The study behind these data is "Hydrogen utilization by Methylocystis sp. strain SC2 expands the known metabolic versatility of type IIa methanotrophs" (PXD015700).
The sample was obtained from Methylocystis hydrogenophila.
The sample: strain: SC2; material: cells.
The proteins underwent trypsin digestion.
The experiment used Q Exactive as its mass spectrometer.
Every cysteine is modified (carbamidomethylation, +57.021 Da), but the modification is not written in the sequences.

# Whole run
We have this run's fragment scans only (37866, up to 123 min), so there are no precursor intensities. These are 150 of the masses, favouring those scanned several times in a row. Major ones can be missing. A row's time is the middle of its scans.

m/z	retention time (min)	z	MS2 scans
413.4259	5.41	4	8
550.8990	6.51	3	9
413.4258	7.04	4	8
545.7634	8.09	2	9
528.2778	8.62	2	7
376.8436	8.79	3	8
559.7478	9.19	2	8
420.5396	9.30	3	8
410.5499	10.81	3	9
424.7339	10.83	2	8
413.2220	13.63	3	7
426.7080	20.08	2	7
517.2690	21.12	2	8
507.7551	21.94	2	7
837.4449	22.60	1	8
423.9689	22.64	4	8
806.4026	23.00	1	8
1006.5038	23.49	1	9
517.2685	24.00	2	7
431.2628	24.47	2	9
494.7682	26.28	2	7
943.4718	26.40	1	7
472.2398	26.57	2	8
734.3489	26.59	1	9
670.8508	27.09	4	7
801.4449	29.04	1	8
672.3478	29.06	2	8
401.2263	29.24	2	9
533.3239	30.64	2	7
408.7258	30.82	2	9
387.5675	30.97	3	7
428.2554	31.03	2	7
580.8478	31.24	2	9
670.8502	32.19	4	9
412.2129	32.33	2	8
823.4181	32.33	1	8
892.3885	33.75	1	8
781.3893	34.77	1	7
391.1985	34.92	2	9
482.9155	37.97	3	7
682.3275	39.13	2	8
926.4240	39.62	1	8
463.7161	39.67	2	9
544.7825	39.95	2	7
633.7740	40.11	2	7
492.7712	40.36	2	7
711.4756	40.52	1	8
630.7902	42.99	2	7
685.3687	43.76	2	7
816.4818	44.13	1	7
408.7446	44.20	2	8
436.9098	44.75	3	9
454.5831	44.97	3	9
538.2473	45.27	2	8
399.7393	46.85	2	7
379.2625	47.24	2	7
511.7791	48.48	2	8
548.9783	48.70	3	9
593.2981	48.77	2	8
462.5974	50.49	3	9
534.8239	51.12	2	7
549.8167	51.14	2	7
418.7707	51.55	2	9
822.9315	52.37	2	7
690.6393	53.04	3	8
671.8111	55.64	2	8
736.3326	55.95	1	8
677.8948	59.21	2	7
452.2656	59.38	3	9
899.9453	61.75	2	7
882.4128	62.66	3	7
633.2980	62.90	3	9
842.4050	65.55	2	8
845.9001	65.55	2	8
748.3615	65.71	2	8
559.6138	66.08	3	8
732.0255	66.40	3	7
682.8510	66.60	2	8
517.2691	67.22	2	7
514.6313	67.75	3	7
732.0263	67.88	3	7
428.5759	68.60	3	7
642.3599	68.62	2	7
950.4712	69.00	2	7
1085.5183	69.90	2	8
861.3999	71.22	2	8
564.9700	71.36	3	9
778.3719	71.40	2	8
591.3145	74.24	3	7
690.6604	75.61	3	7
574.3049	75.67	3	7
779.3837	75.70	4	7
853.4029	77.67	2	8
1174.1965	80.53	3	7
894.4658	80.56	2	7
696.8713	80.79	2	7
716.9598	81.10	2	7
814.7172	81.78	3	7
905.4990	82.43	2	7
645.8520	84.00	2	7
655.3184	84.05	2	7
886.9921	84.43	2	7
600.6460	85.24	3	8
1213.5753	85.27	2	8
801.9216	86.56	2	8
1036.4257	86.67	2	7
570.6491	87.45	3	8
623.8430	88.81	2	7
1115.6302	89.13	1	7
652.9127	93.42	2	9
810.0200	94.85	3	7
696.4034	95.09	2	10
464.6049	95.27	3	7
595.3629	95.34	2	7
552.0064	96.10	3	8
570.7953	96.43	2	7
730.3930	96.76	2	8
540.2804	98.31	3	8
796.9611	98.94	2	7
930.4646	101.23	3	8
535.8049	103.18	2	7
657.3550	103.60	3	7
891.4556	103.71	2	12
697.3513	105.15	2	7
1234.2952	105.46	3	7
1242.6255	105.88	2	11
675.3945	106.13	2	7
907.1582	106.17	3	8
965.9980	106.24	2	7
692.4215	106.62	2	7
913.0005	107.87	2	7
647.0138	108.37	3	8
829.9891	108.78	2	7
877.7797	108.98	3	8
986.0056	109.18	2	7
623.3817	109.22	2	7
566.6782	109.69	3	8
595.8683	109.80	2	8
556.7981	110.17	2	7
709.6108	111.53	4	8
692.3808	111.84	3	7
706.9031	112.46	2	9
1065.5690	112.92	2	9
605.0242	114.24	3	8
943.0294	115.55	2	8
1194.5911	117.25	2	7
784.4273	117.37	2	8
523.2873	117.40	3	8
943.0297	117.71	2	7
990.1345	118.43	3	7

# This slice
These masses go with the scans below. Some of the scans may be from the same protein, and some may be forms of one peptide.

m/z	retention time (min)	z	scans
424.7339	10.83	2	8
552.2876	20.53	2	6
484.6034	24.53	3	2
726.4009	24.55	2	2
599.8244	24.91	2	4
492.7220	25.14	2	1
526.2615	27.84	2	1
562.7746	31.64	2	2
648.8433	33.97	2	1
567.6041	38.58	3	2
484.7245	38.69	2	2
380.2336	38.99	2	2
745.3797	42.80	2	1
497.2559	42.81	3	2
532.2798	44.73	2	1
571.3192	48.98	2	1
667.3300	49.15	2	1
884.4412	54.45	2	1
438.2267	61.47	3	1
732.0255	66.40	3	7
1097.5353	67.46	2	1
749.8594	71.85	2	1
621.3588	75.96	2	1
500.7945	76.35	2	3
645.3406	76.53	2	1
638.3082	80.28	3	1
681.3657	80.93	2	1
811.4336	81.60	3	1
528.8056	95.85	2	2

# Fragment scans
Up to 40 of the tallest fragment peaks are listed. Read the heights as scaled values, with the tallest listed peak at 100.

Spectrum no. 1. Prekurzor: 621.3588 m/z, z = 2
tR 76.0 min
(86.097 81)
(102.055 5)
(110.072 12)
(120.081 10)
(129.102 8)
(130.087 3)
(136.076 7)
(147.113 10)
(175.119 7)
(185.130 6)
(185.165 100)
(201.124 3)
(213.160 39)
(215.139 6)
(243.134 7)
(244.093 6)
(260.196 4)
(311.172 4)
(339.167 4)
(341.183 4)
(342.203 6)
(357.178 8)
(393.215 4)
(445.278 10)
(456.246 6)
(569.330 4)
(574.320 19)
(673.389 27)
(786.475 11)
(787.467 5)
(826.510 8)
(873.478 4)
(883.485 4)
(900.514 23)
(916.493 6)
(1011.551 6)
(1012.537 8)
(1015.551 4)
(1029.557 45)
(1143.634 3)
Matched peaks: 147.113 y1; 260.196 y2; 445.278 y4; 574.320 y5; 673.389 y6; 786.475 y7; 900.514 y8; 1029.557 y9; 213.160 b2; 342.203 b3; 456.246 b4; 569.330 b5; 129.102 y1-H2O; 130.087 y1-NH3; 883.485 y8-NH3; 1011.551 y9-H2O; 1012.537 y9-NH3; 185.165 a2; 185.130 AL internal; 215.139 IE-CO internal; 243.134 IE internal; 244.093 EN internal; 339.167 IEN-H2O internal; 357.178 IEN internal; 86.097 imm(L/I); 102.055 imm(E)
Top candidate: VIENLVENALK
ID confidence: fair
Alternative assignments: VIENLVENAIK [speculative]
Protein: histidine kinase (EHO51_13835, A0A3G8M6T8, Methylocystis rosea)

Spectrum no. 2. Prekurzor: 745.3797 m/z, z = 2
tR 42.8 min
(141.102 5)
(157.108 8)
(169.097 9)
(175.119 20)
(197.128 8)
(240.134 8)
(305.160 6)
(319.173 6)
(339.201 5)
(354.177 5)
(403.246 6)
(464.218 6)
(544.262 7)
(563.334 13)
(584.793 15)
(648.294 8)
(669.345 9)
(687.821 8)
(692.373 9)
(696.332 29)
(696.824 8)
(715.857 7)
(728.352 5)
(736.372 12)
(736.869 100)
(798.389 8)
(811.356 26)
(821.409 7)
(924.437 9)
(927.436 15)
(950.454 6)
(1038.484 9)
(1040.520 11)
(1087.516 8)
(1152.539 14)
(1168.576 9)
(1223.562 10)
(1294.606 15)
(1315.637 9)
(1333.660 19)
Matched peaks: 175.119 y1; 563.334 y4; 692.373 y5; 821.409 y6; 950.454 y7; 1087.516 y8; 544.262 y8^2+; 1333.660 y10; 403.246 b3; 669.345 b5; 798.389 b6; 927.436 b7; 464.218 b7^2+; 1040.520 b8; 1168.576 b9; 584.793 b9^2+; 1315.637 b10; 157.108 y1-H2O; 305.160 y2-NH3; 736.372 precursor-H2O^2+; 736.869 precursor-NH3^2+
Top candidate: RFVHEEELQFR
ID confidence: firm
Alternative assignments: none in contention
Protein: DUF1476 domain-containing protein (F7D13_04390, A0ABX6EHA4, Methylocystis rosea)
Looks chimeric with: VPAANNIYVDDSGR, charge 2, m/z 745.86; its peaks: 197.128 b2; 319.173 y3; 339.201 b4; 648.294 y6; 811.356 y7; 924.437 y8; 1038.484 y9; 1223.562 y11; 1294.606 y12

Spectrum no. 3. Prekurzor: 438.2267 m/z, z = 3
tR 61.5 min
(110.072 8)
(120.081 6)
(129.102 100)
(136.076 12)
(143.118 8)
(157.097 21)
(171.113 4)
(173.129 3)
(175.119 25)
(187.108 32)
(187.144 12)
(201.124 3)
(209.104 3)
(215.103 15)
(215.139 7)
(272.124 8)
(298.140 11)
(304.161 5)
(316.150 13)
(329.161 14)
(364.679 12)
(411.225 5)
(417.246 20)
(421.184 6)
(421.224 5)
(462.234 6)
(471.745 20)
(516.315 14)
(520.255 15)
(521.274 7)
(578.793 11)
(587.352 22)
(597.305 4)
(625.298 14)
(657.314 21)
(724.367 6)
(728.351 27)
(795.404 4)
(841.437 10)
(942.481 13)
Matched peaks: 175.119 y1; 421.184 y3; 520.255 y4; 657.314 y5; 329.161 y5^2+; 728.351 y6; 364.679 y6^2+; 841.437 y7; 421.224 y7^2+; 942.481 y8; 471.745 y8^2+; 521.274 y9^2+; 578.793 y10^2+; 157.097 b2; 272.124 b3; 129.102 a2; 173.129 VT-CO internal; 187.108 VD-CO internal; 187.144 TL-CO internal; 201.124 VT internal; 209.104 AH internal; 215.103 VD internal; 215.139 TL internal; 298.140 DVT-H2O internal; 316.150 DVT internal; 110.072 imm(H)
Top candidate: GVDVTLAHVMDR
ID confidence: firm
Alternative assignments: none in contention
Protein: NAD(P)/FAD-dependent oxidoreductase (EHO51_13505, A0A3G8M709, Methylocystis rosea)

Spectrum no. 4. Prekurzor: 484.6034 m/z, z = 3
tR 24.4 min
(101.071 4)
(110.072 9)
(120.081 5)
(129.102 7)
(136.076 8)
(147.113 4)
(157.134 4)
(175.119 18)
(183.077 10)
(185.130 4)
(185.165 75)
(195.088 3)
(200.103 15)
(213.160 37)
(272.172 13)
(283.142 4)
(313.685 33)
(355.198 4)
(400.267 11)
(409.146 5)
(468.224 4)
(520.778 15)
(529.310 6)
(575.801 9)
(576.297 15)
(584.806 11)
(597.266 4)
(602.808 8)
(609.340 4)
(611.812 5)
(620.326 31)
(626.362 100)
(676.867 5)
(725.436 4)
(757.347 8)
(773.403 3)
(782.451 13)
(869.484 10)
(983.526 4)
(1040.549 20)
Matched peaks: 175.119 y1; 272.172 y2; 400.267 y3; 782.451 y7; 869.484 y8; 983.526 y9; 1040.549 y10; 520.778 y10^2+; 584.806 y11^2+; 620.326 y12^2+; 676.867 y13^2+; 213.160 b2; 575.801 y11-H2O^2+; 576.297 y11-NH3^2+; 611.812 y12-NH3^2+; 185.165 a2; 157.134 LA-CO internal; 185.130 LA internal; 200.103 AQ internal; 355.198 SAVP internal; 101.071 imm(Q)
Top candidate: VLAQGNSAVPDKPR
ID confidence: firm
Alternative assignments: none in contention
Protein: Copper resistance protein CopC (F7D13_15345, A0ABX6EKJ9, Methylocystis rosea)

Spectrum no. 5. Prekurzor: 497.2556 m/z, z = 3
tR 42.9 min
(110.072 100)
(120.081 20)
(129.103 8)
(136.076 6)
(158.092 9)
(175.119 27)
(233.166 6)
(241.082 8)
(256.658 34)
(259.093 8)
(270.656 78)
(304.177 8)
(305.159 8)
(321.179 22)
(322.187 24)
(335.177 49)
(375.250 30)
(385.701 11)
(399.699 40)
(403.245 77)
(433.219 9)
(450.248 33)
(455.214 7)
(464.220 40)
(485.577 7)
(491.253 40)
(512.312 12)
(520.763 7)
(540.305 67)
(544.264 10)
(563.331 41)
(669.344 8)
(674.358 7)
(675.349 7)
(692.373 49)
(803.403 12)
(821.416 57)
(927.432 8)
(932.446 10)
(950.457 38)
Same neutral mass as scan 2, in a different charge state and at about the same time. The peaks in common include scan 2's b7, b7^2+, y1, y4, y5, y6, y7 and y8^2+.
Matched peaks: 175.119 y1; 322.187 y2; 450.248 y3; 563.331 y4; 692.373 y5; 821.416 y6; 950.457 y7; 544.264 y8^2+; 304.177 b2; 403.245 b3; 540.305 b4; 270.656 b4^2+; 669.344 b5; 335.177 b5^2+; 399.699 b6^2+; 927.432 b7; 464.220 b7^2+; 520.763 b8^2+; 158.092 y1-NH3; 305.159 y2-NH3; 433.219 y3-NH3; 674.358 y5-H2O; 675.349 y5-NH3; 803.403 y6-H2O; 932.446 y7-H2O; 455.214 b7-H2O^2+; 375.250 a3; 512.312 a4; 491.253 precursor-H2O^3+; 241.082 EE-H2O internal; 259.093 EE internal; 110.072 imm(H); 120.081 imm(F)
Top candidate: RFVHEEELQFR
ID confidence: firm
Alternative assignments: none in contention
Protein: DUF1476 domain-containing protein (F7D13_04390, A0ABX6EHA4, Methylocystis rosea)

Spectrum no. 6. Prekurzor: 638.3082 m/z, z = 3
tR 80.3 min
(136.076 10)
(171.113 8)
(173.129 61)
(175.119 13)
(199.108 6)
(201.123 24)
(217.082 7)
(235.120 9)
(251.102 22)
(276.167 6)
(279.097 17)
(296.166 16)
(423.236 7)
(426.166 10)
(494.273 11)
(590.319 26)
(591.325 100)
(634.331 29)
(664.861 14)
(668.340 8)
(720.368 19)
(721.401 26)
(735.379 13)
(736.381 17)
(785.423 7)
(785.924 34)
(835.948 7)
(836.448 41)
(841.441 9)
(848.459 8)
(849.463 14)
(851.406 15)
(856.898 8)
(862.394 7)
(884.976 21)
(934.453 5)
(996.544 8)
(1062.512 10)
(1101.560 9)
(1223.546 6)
Matched peaks: 175.119 y1; 276.167 y2; 423.236 y3; 494.273 y4; 591.325 y5; 296.166 y5^2+; 720.368 y6; 851.406 y7; 1223.546 y10; 856.898 y14^2+; 201.123 b2; 934.453 b8; 1062.512 b9; 173.129 a2
Top candidate: SLVDKFEDQMEPAFTR
ID confidence: firm
Alternative assignments: none in contention
Protein: HlyD family type I secretion periplasmic adaptor subunit (EHO51_08575, A0A3G8M7J4, Methylocystis rosea)

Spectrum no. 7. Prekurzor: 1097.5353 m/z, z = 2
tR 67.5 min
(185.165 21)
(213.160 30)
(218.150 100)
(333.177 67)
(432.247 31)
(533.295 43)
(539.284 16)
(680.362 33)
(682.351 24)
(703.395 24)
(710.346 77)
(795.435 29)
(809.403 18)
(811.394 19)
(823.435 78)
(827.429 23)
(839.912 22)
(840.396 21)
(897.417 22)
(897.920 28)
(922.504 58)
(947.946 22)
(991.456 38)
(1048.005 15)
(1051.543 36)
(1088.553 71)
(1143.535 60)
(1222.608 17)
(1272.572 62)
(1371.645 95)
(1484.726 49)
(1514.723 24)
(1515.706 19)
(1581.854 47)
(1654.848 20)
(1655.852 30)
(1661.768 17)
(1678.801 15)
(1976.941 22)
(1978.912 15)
Matched peaks: 218.150 y2; 333.177 y3; 432.247 y4; 533.295 y5; 680.362 y6; 809.403 y7; 1143.535 y10; 1272.572 y11; 1371.645 y12; 1484.726 y13; 811.394 y14^2+; 1678.801 y15; 839.912 y15^2+; 897.417 y16^2+; 947.946 y17^2+; 991.456 y18^2+; 1048.005 y19^2+; 213.160 b2; 710.346 b7; 823.435 b8; 922.504 b9; 1051.543 b10; 1222.608 b12; 1514.723 b14; 1661.768 b15; 1976.941 b18; 185.165 a2; 682.351 a7; 795.435 a8; 897.920 y16^2+ iso1
Top candidate: VLSTDGHIVEGNYEFTVDAK
ID confidence: firm
Alternative assignments: none in contention
Protein: Copper resistance protein CopC (F7D13_15345, A0ABX6EKJ9, Methylocystis rosea)

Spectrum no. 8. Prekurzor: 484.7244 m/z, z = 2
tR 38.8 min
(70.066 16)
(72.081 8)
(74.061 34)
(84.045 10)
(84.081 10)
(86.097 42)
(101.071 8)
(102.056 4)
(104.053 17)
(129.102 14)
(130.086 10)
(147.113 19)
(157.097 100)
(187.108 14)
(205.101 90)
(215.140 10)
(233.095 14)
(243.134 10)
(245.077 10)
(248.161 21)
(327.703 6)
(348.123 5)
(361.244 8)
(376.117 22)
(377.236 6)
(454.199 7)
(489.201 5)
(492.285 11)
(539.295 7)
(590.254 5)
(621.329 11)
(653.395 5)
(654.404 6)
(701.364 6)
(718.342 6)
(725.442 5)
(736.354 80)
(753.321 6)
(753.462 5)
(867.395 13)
Matched peaks: 147.113 y1; 248.161 y2; 361.244 y3; 492.285 y4; 621.329 y5; 736.354 y6; 867.395 y7; 233.095 b2; 348.123 b3; 129.102 y1-H2O; 130.086 y1-NH3; 718.342 y6-H2O; 74.061 a1; 205.101 a2; 215.140 LT internal; 245.077 DE internal; 376.117 MDE internal; 489.201 DEML internal; 84.045 imm(E-H2O); 84.081 imm(K-NH3); 86.097 imm(L/I); 102.056 imm(E); 104.053 imm(M)
Top candidate: TMDEMLTK
ID confidence: firm
Alternative assignments: none in contention
Protein: DUF1476 domain-containing protein (F7D13_04390, A0ABX6EHA4, Methylocystis rosea)

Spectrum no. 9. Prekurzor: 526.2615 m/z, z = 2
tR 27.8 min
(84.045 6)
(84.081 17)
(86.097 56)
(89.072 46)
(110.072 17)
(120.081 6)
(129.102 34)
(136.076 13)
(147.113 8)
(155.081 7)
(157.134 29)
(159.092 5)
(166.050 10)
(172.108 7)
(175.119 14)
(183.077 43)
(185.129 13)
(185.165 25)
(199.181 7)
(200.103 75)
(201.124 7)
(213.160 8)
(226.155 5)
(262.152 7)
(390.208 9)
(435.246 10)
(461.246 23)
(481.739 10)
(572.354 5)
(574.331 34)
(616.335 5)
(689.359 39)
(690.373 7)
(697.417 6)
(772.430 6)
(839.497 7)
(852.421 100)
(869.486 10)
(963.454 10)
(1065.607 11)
Matched peaks: 175.119 y1; 262.152 y2; 390.208 y3; 461.246 y4; 574.331 y5; 689.359 y6; 852.421 y7; 200.103 b2; 963.454 y8-NH3; 481.739 y8-H2O^2+; 183.077 b2-NH3; 172.108 a2; 157.134 LA-CO internal; 185.129 LA internal; 84.045 imm(Q-NH3); 86.097 imm(L/I); 136.076 imm(Y)
Top candidate: AQYDLAQSR
ID confidence: firm
Alternative assignments: none in contention
Protein: a variant or close relative of Efflux transporter outer membrane subunit (F7D13_10375, A0ABX6EIC9, Methylocystis rosea)

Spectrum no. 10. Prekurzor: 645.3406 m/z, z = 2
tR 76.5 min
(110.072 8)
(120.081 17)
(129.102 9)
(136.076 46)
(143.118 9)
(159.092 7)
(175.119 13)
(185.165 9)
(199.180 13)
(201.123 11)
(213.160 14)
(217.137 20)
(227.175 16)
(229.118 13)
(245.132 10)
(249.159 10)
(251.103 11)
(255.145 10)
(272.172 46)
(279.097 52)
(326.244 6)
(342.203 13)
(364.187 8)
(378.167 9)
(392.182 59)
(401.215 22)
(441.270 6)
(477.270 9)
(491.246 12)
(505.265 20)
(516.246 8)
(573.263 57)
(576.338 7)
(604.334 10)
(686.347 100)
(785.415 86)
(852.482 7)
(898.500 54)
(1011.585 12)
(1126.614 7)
Matched peaks: 175.119 y1; 272.172 y2; 401.215 y3; 516.246 y4; 573.263 y5; 686.347 y6; 785.415 y7; 898.500 y8; 1011.585 y9; 1126.614 y10; 279.097 b2; 392.182 b3; 505.265 b4; 604.334 b5; 255.145 y2-NH3; 251.103 a2; 364.187 a3; 477.270 a4; 576.338 a5; 185.165 LV-CO internal; 199.180 IL-CO internal; 201.123 DI-CO internal; 213.160 LV internal; 227.175 IL internal; 229.118 DI internal; 326.244 ILV internal; 342.203 DIL internal; 441.270 DILV internal; 136.076 imm(Y)
Top candidate: YDILVIGDEPR
ID confidence: firm
Alternative assignments: none in contention
Protein: NAD(P)/FAD-dependent oxidoreductase (EHO51_13505, A0A3G8M709, Methylocystis rosea)

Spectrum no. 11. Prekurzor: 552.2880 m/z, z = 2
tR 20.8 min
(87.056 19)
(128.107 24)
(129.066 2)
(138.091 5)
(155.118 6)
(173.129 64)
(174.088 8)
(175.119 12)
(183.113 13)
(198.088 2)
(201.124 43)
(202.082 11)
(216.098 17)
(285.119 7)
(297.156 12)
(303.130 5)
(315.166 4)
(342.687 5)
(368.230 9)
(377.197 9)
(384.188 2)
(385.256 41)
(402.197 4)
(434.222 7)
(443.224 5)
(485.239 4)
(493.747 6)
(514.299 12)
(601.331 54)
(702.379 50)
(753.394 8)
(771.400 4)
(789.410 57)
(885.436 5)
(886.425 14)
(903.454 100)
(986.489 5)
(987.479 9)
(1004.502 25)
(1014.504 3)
Matched peaks: nothing assigned
Top candidate: none found

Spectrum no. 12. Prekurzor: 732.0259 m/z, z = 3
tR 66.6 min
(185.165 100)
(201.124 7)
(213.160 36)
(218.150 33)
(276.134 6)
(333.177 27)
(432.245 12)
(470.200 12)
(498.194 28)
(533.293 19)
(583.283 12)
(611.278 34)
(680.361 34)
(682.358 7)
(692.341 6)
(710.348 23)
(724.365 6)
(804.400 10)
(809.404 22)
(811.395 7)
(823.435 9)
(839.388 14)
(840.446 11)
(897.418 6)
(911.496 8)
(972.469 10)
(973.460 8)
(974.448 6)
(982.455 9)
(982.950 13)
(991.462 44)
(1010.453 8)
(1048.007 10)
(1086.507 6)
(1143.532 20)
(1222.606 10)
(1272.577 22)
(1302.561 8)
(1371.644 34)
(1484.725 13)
Same neutral mass as scan 7, at another charge. Shared peaks include that scan's y10, y11, y12, y13, y14^2+, y16^2+, y18^2+ and y19^2+.
Matched peaks: 218.150 y2; 333.177 y3; 432.245 y4; 533.293 y5; 680.361 y6; 809.404 y7; 972.469 y8; 1086.507 y9; 1143.532 y10; 1272.577 y11; 1371.644 y12; 1484.725 y13; 811.395 y14^2+; 897.418 y16^2+; 991.462 y18^2+; 1048.007 y19^2+; 213.160 b2; 710.348 b7; 823.435 b8; 1222.606 b12; 201.124 y2-NH3; 982.455 y18-H2O^2+; 982.950 y18-NH3^2+; 692.341 b7-H2O; 185.165 a2
Top candidate: VLSTDGHIVEGNYEFTVDAK
ID confidence: firm
Alternative assignments: none in contention
Protein: Copper resistance protein CopC (F7D13_15345, A0ABX6EKJ9, Methylocystis rosea)

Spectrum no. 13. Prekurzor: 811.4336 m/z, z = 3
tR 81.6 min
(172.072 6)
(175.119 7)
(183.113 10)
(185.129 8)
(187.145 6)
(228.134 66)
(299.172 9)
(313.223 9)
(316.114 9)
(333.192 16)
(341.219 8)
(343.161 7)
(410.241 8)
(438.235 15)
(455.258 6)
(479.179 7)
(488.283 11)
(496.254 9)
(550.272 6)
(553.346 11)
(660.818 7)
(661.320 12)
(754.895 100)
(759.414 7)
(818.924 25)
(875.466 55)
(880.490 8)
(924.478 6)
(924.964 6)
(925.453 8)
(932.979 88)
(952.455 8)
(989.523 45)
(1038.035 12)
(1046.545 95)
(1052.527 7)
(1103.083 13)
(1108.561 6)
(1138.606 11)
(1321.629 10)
Matched peaks: 175.119 y1; 488.283 y4; 759.414 y6; 754.895 y14^2+; 818.924 y15^2+; 875.466 y16^2+; 932.979 y17^2+; 989.523 y18^2+; 1046.545 y19^2+; 1103.083 y20^2+; 1138.606 y21^2+; 228.134 b3; 341.219 b4; 455.258 b5; 1038.035 y19-NH3^2+; 438.235 b5-NH3; 313.223 a4; 185.129 AI internal; 299.172 AIN internal; 343.161 NLD internal; 410.241 PNVV internal
Top candidate: GVAINLDLQPNVVAPGDRDELAR
ID confidence: firm
Alternative assignments: none in contention
Protein: histidine kinase (EHO51_13835, A0A3G8M6T8, Methylocystis rosea)

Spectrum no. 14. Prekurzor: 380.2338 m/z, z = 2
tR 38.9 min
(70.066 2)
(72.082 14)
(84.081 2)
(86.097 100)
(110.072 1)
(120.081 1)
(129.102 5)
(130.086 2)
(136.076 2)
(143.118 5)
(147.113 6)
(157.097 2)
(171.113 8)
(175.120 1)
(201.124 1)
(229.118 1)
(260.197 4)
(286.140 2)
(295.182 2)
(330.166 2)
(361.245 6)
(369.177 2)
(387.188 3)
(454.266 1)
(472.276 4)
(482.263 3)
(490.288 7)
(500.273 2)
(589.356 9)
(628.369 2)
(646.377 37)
Matched peaks: 147.113 y1; 260.197 y2; 589.356 y5; 295.182 y5^2+; 646.377 y6; 171.113 b2; 387.188 b4; 500.273 b5; 129.102 y1-H2O; 130.086 y1-NH3; 628.369 y6-H2O; 369.177 b4-H2O; 482.263 b5-H2O; 143.118 a2; 472.276 a5; 330.166 SEL internal; 84.081 imm(K-NH3); 86.097 imm(L/I)
Top candidate: LGSELIK
ID confidence: fair
Alternative assignments: none in contention
Protein: Flagellar basal body-associated protein FliL (LMG27198_09830, A0A9W6GS25, Methylocystis echinoides), if the peptide is right

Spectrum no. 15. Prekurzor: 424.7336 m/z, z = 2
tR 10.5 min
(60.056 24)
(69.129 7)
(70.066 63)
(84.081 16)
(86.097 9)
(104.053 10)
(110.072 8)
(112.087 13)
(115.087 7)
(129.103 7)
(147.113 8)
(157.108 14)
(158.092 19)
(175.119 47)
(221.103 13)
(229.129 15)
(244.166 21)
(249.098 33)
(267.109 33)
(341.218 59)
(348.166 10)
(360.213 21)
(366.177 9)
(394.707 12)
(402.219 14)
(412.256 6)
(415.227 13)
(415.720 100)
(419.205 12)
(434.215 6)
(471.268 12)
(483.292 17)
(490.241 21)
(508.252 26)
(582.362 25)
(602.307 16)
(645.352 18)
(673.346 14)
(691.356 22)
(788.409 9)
Matched peaks: 147.113 y1; 244.166 y2; 341.218 y3; 412.256 y4; 483.292 y5; 582.362 y6; 360.213 y7^2+; 267.109 b2; 366.177 b3; 508.252 b5; 129.103 y1-H2O; 249.098 b2-H2O; 348.166 b3-H2O; 419.205 b4-H2O; 490.241 b5-H2O; 70.066 imm(P); 84.081 imm(K-NH3); 110.072 imm(H)
Top candidate: EHVAAPPK
ID confidence: firm
Alternative assignments: none in contention
Protein: Copper resistance protein CopC (F7D13_15345, A0ABX6EKJ9, Methylocystis rosea)
Looks chimeric with: RGTVGMAR, charge 2, m/z 424.23; its peaks: 175.119 y1; 434.215 y4; 471.268 b5; 602.307 b6; 673.346 b7; 691.356 y7

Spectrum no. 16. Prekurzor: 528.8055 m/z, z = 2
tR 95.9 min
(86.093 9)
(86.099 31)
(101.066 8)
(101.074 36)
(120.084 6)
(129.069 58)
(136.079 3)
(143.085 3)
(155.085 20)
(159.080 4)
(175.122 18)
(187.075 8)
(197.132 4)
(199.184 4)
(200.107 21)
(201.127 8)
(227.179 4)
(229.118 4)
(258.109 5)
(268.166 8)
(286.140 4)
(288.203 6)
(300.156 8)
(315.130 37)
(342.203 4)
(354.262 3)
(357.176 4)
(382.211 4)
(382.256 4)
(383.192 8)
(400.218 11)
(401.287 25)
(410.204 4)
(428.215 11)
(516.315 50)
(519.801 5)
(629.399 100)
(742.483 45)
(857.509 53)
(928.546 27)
Matched peaks: 288.203 y2; 401.287 y3; 516.315 y4; 629.399 y5; 742.483 y6; 857.509 y7; 928.546 y8; 315.130 b4; 428.215 b5; 410.204 b5-H2O; 400.218 a5; 519.801 precursor-H2O^2+; 229.118 DI internal; 258.109 AAD internal; 300.156 ADI internal; 342.203 DIL internal
Top candidate: GAADILDLIR
ID confidence: firm
Alternative assignments: none in contention
Protein: NAD(P)/FAD-dependent oxidoreductase (EHO51_13505, A0A3G8M709, Methylocystis rosea)

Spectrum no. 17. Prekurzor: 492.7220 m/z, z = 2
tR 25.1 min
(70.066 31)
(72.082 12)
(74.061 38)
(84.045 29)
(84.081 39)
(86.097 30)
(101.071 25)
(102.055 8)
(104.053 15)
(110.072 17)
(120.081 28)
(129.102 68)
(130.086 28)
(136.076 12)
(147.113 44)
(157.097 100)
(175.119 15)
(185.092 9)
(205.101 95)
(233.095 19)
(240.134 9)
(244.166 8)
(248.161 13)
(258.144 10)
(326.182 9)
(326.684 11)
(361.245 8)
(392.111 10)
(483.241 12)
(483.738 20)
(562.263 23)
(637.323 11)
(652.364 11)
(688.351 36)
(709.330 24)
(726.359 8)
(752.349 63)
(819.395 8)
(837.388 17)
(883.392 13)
Relative to scan 8, this peptide measures about 16.00 Da heavier. The peaks in common include scan 8's b2, y1, y2 and y3. Shifted by that mass: that scan's y5 to 637.323, y6 to 752.349, y7 to 883.392.
Matched peaks: 147.113 y1; 248.161 y2; 361.245 y3; 637.323 y5; 752.349 y6; 883.392 y7; 233.095 b2; 129.102 y1-H2O; 130.086 y1-NH3; 688.351 y6-CH4SO; 819.395 y7-CH4SO; 74.061 a1; 205.101 a2; 392.111 DEM(ox) internal; 84.045 imm(E-H2O); 84.081 imm(K-NH3); 86.097 imm(L/I); 102.055 imm(E); 104.053 imm(M)
Top candidate: TMDEM(ox)LTK
ID confidence: firm
Alternative assignments: none in contention
Protein: DUF1476 domain-containing protein (F7D13_04390, A0ABX6EHA4, Methylocystis rosea)

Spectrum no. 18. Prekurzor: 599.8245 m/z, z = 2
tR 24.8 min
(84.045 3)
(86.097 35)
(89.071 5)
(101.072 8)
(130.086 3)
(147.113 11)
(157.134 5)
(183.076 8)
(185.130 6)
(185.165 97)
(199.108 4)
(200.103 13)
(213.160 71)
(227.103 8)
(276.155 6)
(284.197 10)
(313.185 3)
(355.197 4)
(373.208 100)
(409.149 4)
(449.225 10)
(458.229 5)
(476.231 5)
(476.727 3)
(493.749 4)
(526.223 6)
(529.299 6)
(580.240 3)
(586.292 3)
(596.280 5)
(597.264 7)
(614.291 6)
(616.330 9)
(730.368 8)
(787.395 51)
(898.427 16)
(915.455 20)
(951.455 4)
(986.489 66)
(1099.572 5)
Against scan 4, this peptide measures about 253.15 Da lighter. The peaks in common include that scan's b2. Moved by the same mass: scan 4's y3 to 147.113 (y1 here), y7 to 529.299 (y5 here), y8 to 616.330 (y6 here), y9 to 730.368 (y7 here), y10 to 787.395 (y8 here).
Matched peaks: 147.113 y1; 529.299 y5; 616.330 y6; 730.368 y7; 787.395 y8; 915.455 y9; 458.229 y9^2+; 986.489 y10; 493.749 y10^2+; 1099.572 y11; 213.160 b2; 284.197 b3; 130.086 y1-NH3; 898.427 y9-NH3; 449.225 y9-H2O^2+; 185.165 a2; 157.134 LA-CO internal; 185.130 LA internal; 200.103 AQ internal; 313.185 LAQ internal; 355.197 SAVP internal; 84.045 imm(Q-NH3); 86.097 imm(L/I); 101.072 imm(Q)
Top candidate: VLAQGNSAVPDK
ID confidence: firm
Alternative assignments: none in contention
Protein: Copper resistance protein CopC (F7D13_15345, A0ABX6EKJ9, Methylocystis rosea)

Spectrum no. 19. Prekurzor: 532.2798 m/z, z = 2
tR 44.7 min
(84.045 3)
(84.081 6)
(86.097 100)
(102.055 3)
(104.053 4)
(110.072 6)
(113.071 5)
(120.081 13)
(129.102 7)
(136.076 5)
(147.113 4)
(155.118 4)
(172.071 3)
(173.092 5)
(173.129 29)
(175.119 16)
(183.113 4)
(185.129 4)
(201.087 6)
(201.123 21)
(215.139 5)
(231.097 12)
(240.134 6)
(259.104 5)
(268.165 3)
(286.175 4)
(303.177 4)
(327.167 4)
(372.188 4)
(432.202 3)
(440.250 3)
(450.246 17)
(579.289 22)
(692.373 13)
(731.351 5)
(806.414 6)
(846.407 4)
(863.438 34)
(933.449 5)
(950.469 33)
Matched peaks: 175.119 y1; 303.177 y2; 450.246 y3; 579.289 y4; 692.373 y5; 806.414 y6; 863.438 y7; 950.469 y8; 201.123 b2; 372.188 b4; 846.407 y7-NH3; 933.449 y8-NH3; 183.113 b2-H2O; 240.134 b3-H2O; 173.129 a2; 172.071 GN internal; 259.104 SGN internal; 84.045 imm(E-H2O); 86.097 imm(L/I); 102.055 imm(E); 120.081 imm(F)
Top candidate: LSGNLEFQR
ID confidence: firm
Alternative assignments: none in contention
Protein: Efflux transporter outer membrane subunit (F7D13_10375, A0ABX6EIC9, Methylocystis rosea)

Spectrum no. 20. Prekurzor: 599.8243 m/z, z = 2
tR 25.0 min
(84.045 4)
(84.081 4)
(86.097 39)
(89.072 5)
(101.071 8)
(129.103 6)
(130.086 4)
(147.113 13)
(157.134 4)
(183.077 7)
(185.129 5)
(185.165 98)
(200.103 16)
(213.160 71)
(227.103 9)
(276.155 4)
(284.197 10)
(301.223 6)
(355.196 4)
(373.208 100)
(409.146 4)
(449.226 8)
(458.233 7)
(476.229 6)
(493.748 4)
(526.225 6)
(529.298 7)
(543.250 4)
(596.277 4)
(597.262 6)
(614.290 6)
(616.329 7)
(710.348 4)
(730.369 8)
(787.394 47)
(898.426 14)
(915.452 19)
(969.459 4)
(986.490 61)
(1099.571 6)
The same precursor as scan 18 and at about the same time. The peaks in common include that scan's y6, y7, y8, y9, y9^2+, y10, y10^2+ and y11.
Matched peaks: 147.113 y1; 529.298 y5; 616.329 y6; 730.369 y7; 787.394 y8; 915.452 y9; 458.233 y9^2+; 986.490 y10; 493.748 y10^2+; 1099.571 y11; 213.160 b2; 284.197 b3; 129.103 y1-H2O; 130.086 y1-NH3; 898.426 y9-NH3; 449.226 y9-H2O^2+; 969.459 y10-NH3; 185.165 a2; 157.134 LA-CO internal; 185.129 LA internal; 200.103 AQ internal; 355.196 SAVP internal; 84.045 imm(Q-NH3); 84.081 imm(K-NH3); 86.097 imm(L/I); 101.071 imm(Q)
Top candidate: VLAQGNSAVPDK
ID confidence: firm
Alternative assignments: none in contention
Protein: Copper resistance protein CopC (F7D13_15345, A0ABX6EKJ9, Methylocystis rosea)

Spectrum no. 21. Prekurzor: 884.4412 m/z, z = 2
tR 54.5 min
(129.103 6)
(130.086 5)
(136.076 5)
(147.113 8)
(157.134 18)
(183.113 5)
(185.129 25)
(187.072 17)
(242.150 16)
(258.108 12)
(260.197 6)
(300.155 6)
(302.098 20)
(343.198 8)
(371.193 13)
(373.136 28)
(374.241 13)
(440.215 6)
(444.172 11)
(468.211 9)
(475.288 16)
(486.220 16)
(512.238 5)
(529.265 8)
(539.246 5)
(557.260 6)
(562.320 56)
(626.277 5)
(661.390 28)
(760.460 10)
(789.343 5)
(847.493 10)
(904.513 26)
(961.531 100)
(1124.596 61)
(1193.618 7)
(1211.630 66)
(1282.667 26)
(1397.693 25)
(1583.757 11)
Matched peaks: 147.113 y1; 260.197 y2; 374.241 y3; 475.288 y4; 562.320 y5; 661.390 y6; 760.460 y7; 847.493 y8; 904.513 y9; 961.531 y10; 1124.596 y11; 1211.630 y12; 1282.667 y13; 1397.693 y14; 1583.757 y16; 185.129 b2; 242.150 b3; 371.193 b4; 486.220 b5; 557.260 b6; 129.103 y1-H2O; 130.086 y1-NH3; 1193.618 y12-H2O; 468.211 b5-H2O; 539.246 b6-H2O; 626.277 b7-H2O; 789.343 b8-H2O; 157.134 a2; 343.198 a4; 529.265 a6; 187.072 GQ(deam) internal; 258.108 AGQ(deam) internal; 302.098 GQ(deam)D internal; 373.136 AGQ(deam)D internal; 136.076 imm(Y)
Top candidate: LAGQ(deam)DASYGGSVVSTNLK
ID confidence: firm
Alternative assignments: none in contention
Protein: NAD(P)/FAD-dependent oxidoreductase (EHO51_13505, A0A3G8M709, Methylocystis rosea)

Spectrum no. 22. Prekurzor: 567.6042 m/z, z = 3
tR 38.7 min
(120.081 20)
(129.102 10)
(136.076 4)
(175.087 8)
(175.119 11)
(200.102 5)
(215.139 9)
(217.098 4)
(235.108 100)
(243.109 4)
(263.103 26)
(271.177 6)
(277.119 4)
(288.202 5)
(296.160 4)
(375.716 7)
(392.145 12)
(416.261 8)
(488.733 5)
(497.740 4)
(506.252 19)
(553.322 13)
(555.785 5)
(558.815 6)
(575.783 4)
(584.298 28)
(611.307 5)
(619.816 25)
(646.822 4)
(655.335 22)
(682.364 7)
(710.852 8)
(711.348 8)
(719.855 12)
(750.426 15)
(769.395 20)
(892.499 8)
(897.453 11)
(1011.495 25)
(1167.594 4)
Matched peaks: 175.119 y1; 288.202 y2; 416.261 y3; 553.322 y4; 682.364 y5; 769.395 y6; 897.453 y7; 1011.495 y8; 506.252 y8^2+; 555.785 y9^2+; 1167.594 y10; 584.298 y10^2+; 619.816 y11^2+; 655.335 y12^2+; 719.855 y13^2+; 263.103 b2; 392.145 b3; 271.177 y2-NH3; 497.740 y8-NH3^2+; 575.783 y10-NH3^2+; 611.307 y11-NH3^2+; 646.822 y12-NH3^2+; 710.852 y13-H2O^2+; 711.348 y13-NH3^2+; 235.108 a2; 200.102 AAG internal; 243.109 NQ internal; 277.119 FE internal; 120.081 imm(F)
Top candidate: DFEAAGVNQSEHQIR
ID confidence: firm
Alternative assignments: none in contention
Protein: DUF1476 domain-containing protein (F7D13_04390, A0ABX6EHA4, Methylocystis rosea)

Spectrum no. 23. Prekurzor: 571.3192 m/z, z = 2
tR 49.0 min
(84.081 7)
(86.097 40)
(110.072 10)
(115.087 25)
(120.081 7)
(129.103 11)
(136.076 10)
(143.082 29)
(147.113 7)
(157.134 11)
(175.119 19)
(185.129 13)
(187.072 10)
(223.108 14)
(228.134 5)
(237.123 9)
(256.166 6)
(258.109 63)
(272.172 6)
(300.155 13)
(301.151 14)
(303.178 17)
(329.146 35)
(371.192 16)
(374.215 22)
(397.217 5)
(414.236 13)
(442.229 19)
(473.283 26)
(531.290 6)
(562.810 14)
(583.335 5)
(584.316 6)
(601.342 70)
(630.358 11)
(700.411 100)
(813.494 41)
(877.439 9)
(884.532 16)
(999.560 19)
Matched peaks: nothing assigned
Top candidate: no confident match

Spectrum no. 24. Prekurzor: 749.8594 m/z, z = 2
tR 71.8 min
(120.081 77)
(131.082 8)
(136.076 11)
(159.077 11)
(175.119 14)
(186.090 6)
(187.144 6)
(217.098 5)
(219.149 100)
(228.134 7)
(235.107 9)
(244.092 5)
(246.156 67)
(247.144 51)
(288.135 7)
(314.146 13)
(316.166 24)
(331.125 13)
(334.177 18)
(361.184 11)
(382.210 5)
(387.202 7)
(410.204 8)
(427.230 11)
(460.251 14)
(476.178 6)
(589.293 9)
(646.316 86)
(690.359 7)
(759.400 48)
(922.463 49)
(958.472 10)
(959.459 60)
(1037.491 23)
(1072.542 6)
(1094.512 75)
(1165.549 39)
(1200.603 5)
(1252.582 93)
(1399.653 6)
Matched peaks: nothing assigned
Top candidate: unassigned

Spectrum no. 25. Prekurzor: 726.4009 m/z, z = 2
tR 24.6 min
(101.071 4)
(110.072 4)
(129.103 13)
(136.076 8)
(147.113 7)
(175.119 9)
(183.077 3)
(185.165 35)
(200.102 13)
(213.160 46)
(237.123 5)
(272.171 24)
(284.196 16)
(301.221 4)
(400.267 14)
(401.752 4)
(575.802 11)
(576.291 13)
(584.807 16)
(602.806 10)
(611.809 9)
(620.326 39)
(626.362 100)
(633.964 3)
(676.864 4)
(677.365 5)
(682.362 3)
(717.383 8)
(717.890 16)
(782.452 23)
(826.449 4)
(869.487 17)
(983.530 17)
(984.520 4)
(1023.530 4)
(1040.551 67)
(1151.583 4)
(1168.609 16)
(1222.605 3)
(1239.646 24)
Same neutral mass as scan 4, in a different charge state and at about the same time. The peaks in common include scan 4's y3, y7, y8, y9, y10, y11^2+, y12^2+ and y13^2+.
Matched peaks: 175.119 y1; 272.171 y2; 400.267 y3; 782.452 y7; 869.487 y8; 983.530 y9; 1040.551 y10; 1168.609 y11; 584.807 y11^2+; 1239.646 y12; 620.326 y12^2+; 676.864 y13^2+; 213.160 b2; 284.196 b3; 1023.530 y10-NH3; 1151.583 y11-NH3; 575.802 y11-H2O^2+; 576.291 y11-NH3^2+; 611.809 y12-NH3^2+; 185.165 a2; 717.890 precursor-NH3^2+; 200.102 AQ internal; 101.071 imm(Q); 677.365 y13^2+ iso1
Top candidate: VLAQGNSAVPDKPR
ID confidence: firm
Alternative assignments: none in contention
Protein: Copper resistance protein CopC (F7D13_15345, A0ABX6EKJ9, Methylocystis rosea)

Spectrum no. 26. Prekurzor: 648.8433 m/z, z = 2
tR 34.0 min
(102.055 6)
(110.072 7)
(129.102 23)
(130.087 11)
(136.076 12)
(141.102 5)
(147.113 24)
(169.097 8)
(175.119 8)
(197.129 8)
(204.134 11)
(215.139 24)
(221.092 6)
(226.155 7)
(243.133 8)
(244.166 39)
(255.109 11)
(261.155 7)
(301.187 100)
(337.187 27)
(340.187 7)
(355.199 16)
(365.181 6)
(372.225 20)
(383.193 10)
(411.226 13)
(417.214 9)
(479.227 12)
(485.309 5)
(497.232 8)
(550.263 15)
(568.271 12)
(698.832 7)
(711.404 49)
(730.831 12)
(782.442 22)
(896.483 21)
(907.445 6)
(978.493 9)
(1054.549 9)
Matched peaks: 147.113 y1; 204.134 y2; 301.187 y3; 372.225 y4; 485.309 y5; 711.404 y7; 782.442 y8; 896.483 y9; 1054.549 y11; 243.133 b2; 129.102 y1-H2O; 130.087 y1-NH3; 355.199 y4-NH3; 383.193 b4-H2O; 497.232 b5-H2O; 568.271 b6-H2O; 907.445 b9-H2O; 978.493 b10-H2O; 102.055 a1; 215.139 a2; 141.102 AP-CO internal; 169.097 AP internal; 340.187 PEL internal; 411.226 APEL internal
Top candidate: ELSANAPELAPGK
ID confidence: firm
Alternative assignments: none in contention
Protein: Copper resistance protein CopC (F7D13_15345, A0ABX6EKJ9, Methylocystis rosea)

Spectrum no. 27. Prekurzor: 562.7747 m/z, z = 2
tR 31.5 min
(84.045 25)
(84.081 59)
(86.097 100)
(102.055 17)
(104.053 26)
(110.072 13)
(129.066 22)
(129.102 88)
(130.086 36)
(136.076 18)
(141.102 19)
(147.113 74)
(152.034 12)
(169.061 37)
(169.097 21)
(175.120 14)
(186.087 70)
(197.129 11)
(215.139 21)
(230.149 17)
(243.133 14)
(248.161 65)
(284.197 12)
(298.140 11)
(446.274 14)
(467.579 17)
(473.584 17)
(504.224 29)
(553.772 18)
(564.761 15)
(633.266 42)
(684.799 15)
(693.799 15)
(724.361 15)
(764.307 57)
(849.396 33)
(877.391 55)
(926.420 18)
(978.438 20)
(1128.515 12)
Against scan 8, the neutral mass is about 156.10 Da heavier. Shared peaks include scan 8's y1 and y2. Moved by the same mass: scan 8's b3 to 504.224 (b4 here).
Matched peaks: 147.113 y1; 248.161 y2; 504.224 b4; 633.266 b5; 764.307 b6; 877.391 b7; 978.438 b8; 129.102 y1-H2O; 130.086 y1-NH3; 230.149 y2-H2O; 849.396 a7; 553.772 precursor-H2O^2+; 197.129 LT-H2O internal; 215.139 LT internal; 84.045 imm(E-H2O); 84.081 imm(K-NH3); 86.097 imm(L/I); 102.055 imm(E); 104.053 imm(M)
Top candidate: RTMDEMLTK
ID confidence: firm
Alternative assignments: none in contention
Protein: DUF1476 domain-containing protein (F7D13_04390, A0ABX6EHA4, Methylocystis rosea)

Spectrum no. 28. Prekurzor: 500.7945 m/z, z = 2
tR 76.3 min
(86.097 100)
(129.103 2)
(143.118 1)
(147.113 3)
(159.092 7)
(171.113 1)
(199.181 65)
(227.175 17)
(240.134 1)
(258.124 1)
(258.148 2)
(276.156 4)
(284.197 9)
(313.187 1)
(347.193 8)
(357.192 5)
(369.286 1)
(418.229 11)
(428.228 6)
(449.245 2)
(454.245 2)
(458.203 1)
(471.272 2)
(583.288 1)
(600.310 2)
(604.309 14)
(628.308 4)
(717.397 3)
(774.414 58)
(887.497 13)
Matched peaks: 147.113 y1; 276.156 y2; 347.193 y3; 418.229 y4; 604.309 y5; 717.397 y6; 774.414 y7; 887.497 y8; 227.175 b2; 284.197 b3; 129.103 y1-H2O; 258.148 y2-H2O; 199.181 a2; 143.118 LG-CO internal; 171.113 LG internal; 258.124 WA internal; 357.192 GLW internal; 428.228 GLWA internal; 458.203 WAAE internal; 86.097 imm(L/I); 159.092 imm(W)
Top candidate: LLGLWAAEK
ID confidence: firm
Alternative assignments: none in contention
Protein: DUF1476 domain-containing protein (F7D13_04390, A0ABX6EHA4, Methylocystis rosea)

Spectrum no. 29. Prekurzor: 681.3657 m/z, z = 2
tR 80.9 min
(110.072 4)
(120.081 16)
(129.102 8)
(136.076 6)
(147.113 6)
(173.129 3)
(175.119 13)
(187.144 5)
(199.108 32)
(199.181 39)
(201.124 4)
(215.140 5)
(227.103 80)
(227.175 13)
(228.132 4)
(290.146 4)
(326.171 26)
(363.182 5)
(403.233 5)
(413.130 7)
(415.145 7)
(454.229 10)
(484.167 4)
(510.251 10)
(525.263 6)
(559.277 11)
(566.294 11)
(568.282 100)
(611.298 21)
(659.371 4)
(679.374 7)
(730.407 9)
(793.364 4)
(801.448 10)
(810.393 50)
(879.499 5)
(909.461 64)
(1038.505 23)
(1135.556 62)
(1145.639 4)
Matched peaks: 175.119 y1; 363.182 y3; 510.251 y4; 611.298 y5; 810.393 y7; 909.461 y8; 1038.505 y9; 1135.556 y10; 568.282 y10^2+; 227.175 b2; 793.364 y7-NH3; 559.277 y10-H2O^2+; 199.181 a2; 199.108 PE-CO internal; 227.103 PE internal; 228.132 VQ internal; 326.171 PEV internal; 454.229 PEVQ internal; 525.263 PEVQA internal; 120.081 imm(F)
Top candidate: LLPEVQATFGMR
ID confidence: firm
Alternative assignments: none in contention
Protein: Efflux transporter outer membrane subunit (F7D13_10375, A0ABX6EIC9, Methylocystis rosea)

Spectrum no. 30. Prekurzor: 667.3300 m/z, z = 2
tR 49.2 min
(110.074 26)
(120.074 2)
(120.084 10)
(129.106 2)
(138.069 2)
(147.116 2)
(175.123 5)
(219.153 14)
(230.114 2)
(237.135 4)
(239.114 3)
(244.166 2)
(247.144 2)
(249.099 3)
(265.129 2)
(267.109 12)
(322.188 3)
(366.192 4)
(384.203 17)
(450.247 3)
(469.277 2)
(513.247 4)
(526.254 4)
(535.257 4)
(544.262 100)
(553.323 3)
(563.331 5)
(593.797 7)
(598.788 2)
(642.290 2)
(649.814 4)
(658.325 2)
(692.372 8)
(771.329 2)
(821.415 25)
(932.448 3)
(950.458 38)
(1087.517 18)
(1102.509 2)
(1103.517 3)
Against scan 2, this peptide measures about 156.10 Da lighter. Recurring here: that scan's y4, y5, y6, y7, y8 and y8^2+. Shifted by that mass: that scan's b3 to 247.144 (b2 here), b5 to 513.247 (b4 here), b6 to 642.290 (b5 here), b7 to 771.329 (b6 here).
Matched peaks: 322.188 y2; 450.247 y3; 563.331 y4; 692.372 y5; 821.415 y6; 950.458 y7; 1087.517 y8; 544.262 y8^2+; 593.797 y9^2+; 247.144 b2; 384.203 b3; 513.247 b4; 642.290 b5; 771.329 b6; 932.448 y7-H2O; 535.257 y8-H2O^2+; 366.192 b3-H2O; 658.325 precursor-H2O^2+; 237.135 VH internal; 239.114 HE-CO internal; 249.099 HE-H2O internal; 267.109 HE internal
Top candidate: FVHEEELQFR
ID confidence: firm
Alternative assignments: none in contention
Protein: DUF1476 domain-containing protein (F7D13_04390, A0ABX6EHA4, Methylocystis rosea)

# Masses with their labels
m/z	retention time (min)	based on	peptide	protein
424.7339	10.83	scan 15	EHVAAPPK	Copper resistance protein CopC (A0ABX6EKJ9)
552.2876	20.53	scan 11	no label	-
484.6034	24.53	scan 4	VLAQGNSAVPDKPR	Copper resistance protein CopC (A0ABX6EKJ9)
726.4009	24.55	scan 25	VLAQGNSAVPDKPR	Copper resistance protein CopC (A0ABX6EKJ9)
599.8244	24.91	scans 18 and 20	VLAQGNSAVPDK	Copper resistance protein CopC (A0ABX6EKJ9)
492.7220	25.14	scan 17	TMDEM(ox)LTK	DUF1476 domain-containing protein (A0ABX6EHA4)
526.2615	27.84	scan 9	AQYDLAQSR	a variant or close relative of Efflux transporter outer membrane subunit (A0ABX6EIC9)
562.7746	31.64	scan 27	RTMDEMLTK	DUF1476 domain-containing protein (A0ABX6EHA4)
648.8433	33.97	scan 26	ELSANAPELAPGK	Copper resistance protein CopC (A0ABX6EKJ9)
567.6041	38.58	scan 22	DFEAAGVNQSEHQIR	DUF1476 domain-containing protein (A0ABX6EHA4)
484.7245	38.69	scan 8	TMDEMLTK	DUF1476 domain-containing protein (A0ABX6EHA4)
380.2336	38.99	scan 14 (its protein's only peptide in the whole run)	LGSELIK (uncertain)	Flagellar basal body-associated protein FliL (A0A9W6GS25), if the peptide is right (rests on one peptide)
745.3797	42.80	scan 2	RFVHEEELQFR	DUF1476 domain-containing protein (A0ABX6EHA4)
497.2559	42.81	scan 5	RFVHEEELQFR	DUF1476 domain-containing protein (A0ABX6EHA4)
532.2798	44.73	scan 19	LSGNLEFQR	Efflux transporter outer membrane subunit (A0ABX6EIC9)
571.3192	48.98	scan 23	no label	-
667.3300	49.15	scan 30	FVHEEELQFR	DUF1476 domain-containing protein (A0ABX6EHA4)
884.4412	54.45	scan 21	LAGQ(deam)DASYGGSVVSTNLK	NAD(P)/FAD-dependent oxidoreductase (A0A3G8M709)
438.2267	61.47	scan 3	GVDVTLAHVMDR	NAD(P)/FAD-dependent oxidoreductase (A0A3G8M709)
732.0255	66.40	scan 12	VLSTDGHIVEGNYEFTVDAK	Copper resistance protein CopC (A0ABX6EKJ9)
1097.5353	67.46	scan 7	VLSTDGHIVEGNYEFTVDAK	Copper resistance protein CopC (A0ABX6EKJ9)
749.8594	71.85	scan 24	no label	-
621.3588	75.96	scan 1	VIENLVENALK (I or L uncertain)	histidine kinase (A0A3G8M6T8)
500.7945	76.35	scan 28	LLGLWAAEK	DUF1476 domain-containing protein (A0ABX6EHA4)
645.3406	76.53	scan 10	YDILVIGDEPR	NAD(P)/FAD-dependent oxidoreductase (A0A3G8M709)
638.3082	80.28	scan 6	SLVDKFEDQMEPAFTR	HlyD family type I secretion periplasmic adaptor subunit (A0A3G8M7J4)
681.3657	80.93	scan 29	LLPEVQATFGMR	Efflux transporter outer membrane subunit (A0ABX6EIC9)
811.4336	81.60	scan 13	GVAINLDLQPNVVAPGDRDELAR	histidine kinase (A0A3G8M6T8)
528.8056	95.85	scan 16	GAADILDLIR	NAD(P)/FAD-dependent oxidoreductase (A0A3G8M709)

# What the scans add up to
- Scans 1 and 13: 2 peptides of histidine kinase (EHO51_13835, A0A3G8M6T8, Methylocystis rosea). These scans cover residues 232-265 of its 365 residues.
- Scans 2, 5, 8, 17, 22, 27, 28 and 30: 6 peptides of DUF1476 domain-containing protein (F7D13_04390, A0ABX6EHA4, Methylocystis rosea). These scans cover residues 14-24, 32-40 and 75-98 of its 107 residues.
- Scans 3, 10, 16 and 21: 4 peptides of NAD(P)/FAD-dependent oxidoreductase (EHO51_13505, A0A3G8M709, Methylocystis rosea). These scans cover residues 37-47, 175-186, 310-327 and 379-388 of its 410 residues.
- Scans 4, 7, 12, 15, 18, 20, 25 and 26: 5 peptides of Copper resistance protein CopC (F7D13_15345, A0ABX6EKJ9, Methylocystis rosea). These scans cover residues 55-62, 88-114 and 121-140 of its 140 residues.
- Scans 9, 19 and 29: 3 peptides of Efflux transporter outer membrane subunit (F7D13_10375, A0ABX6EIC9, Methylocystis rosea) or of its close relatives.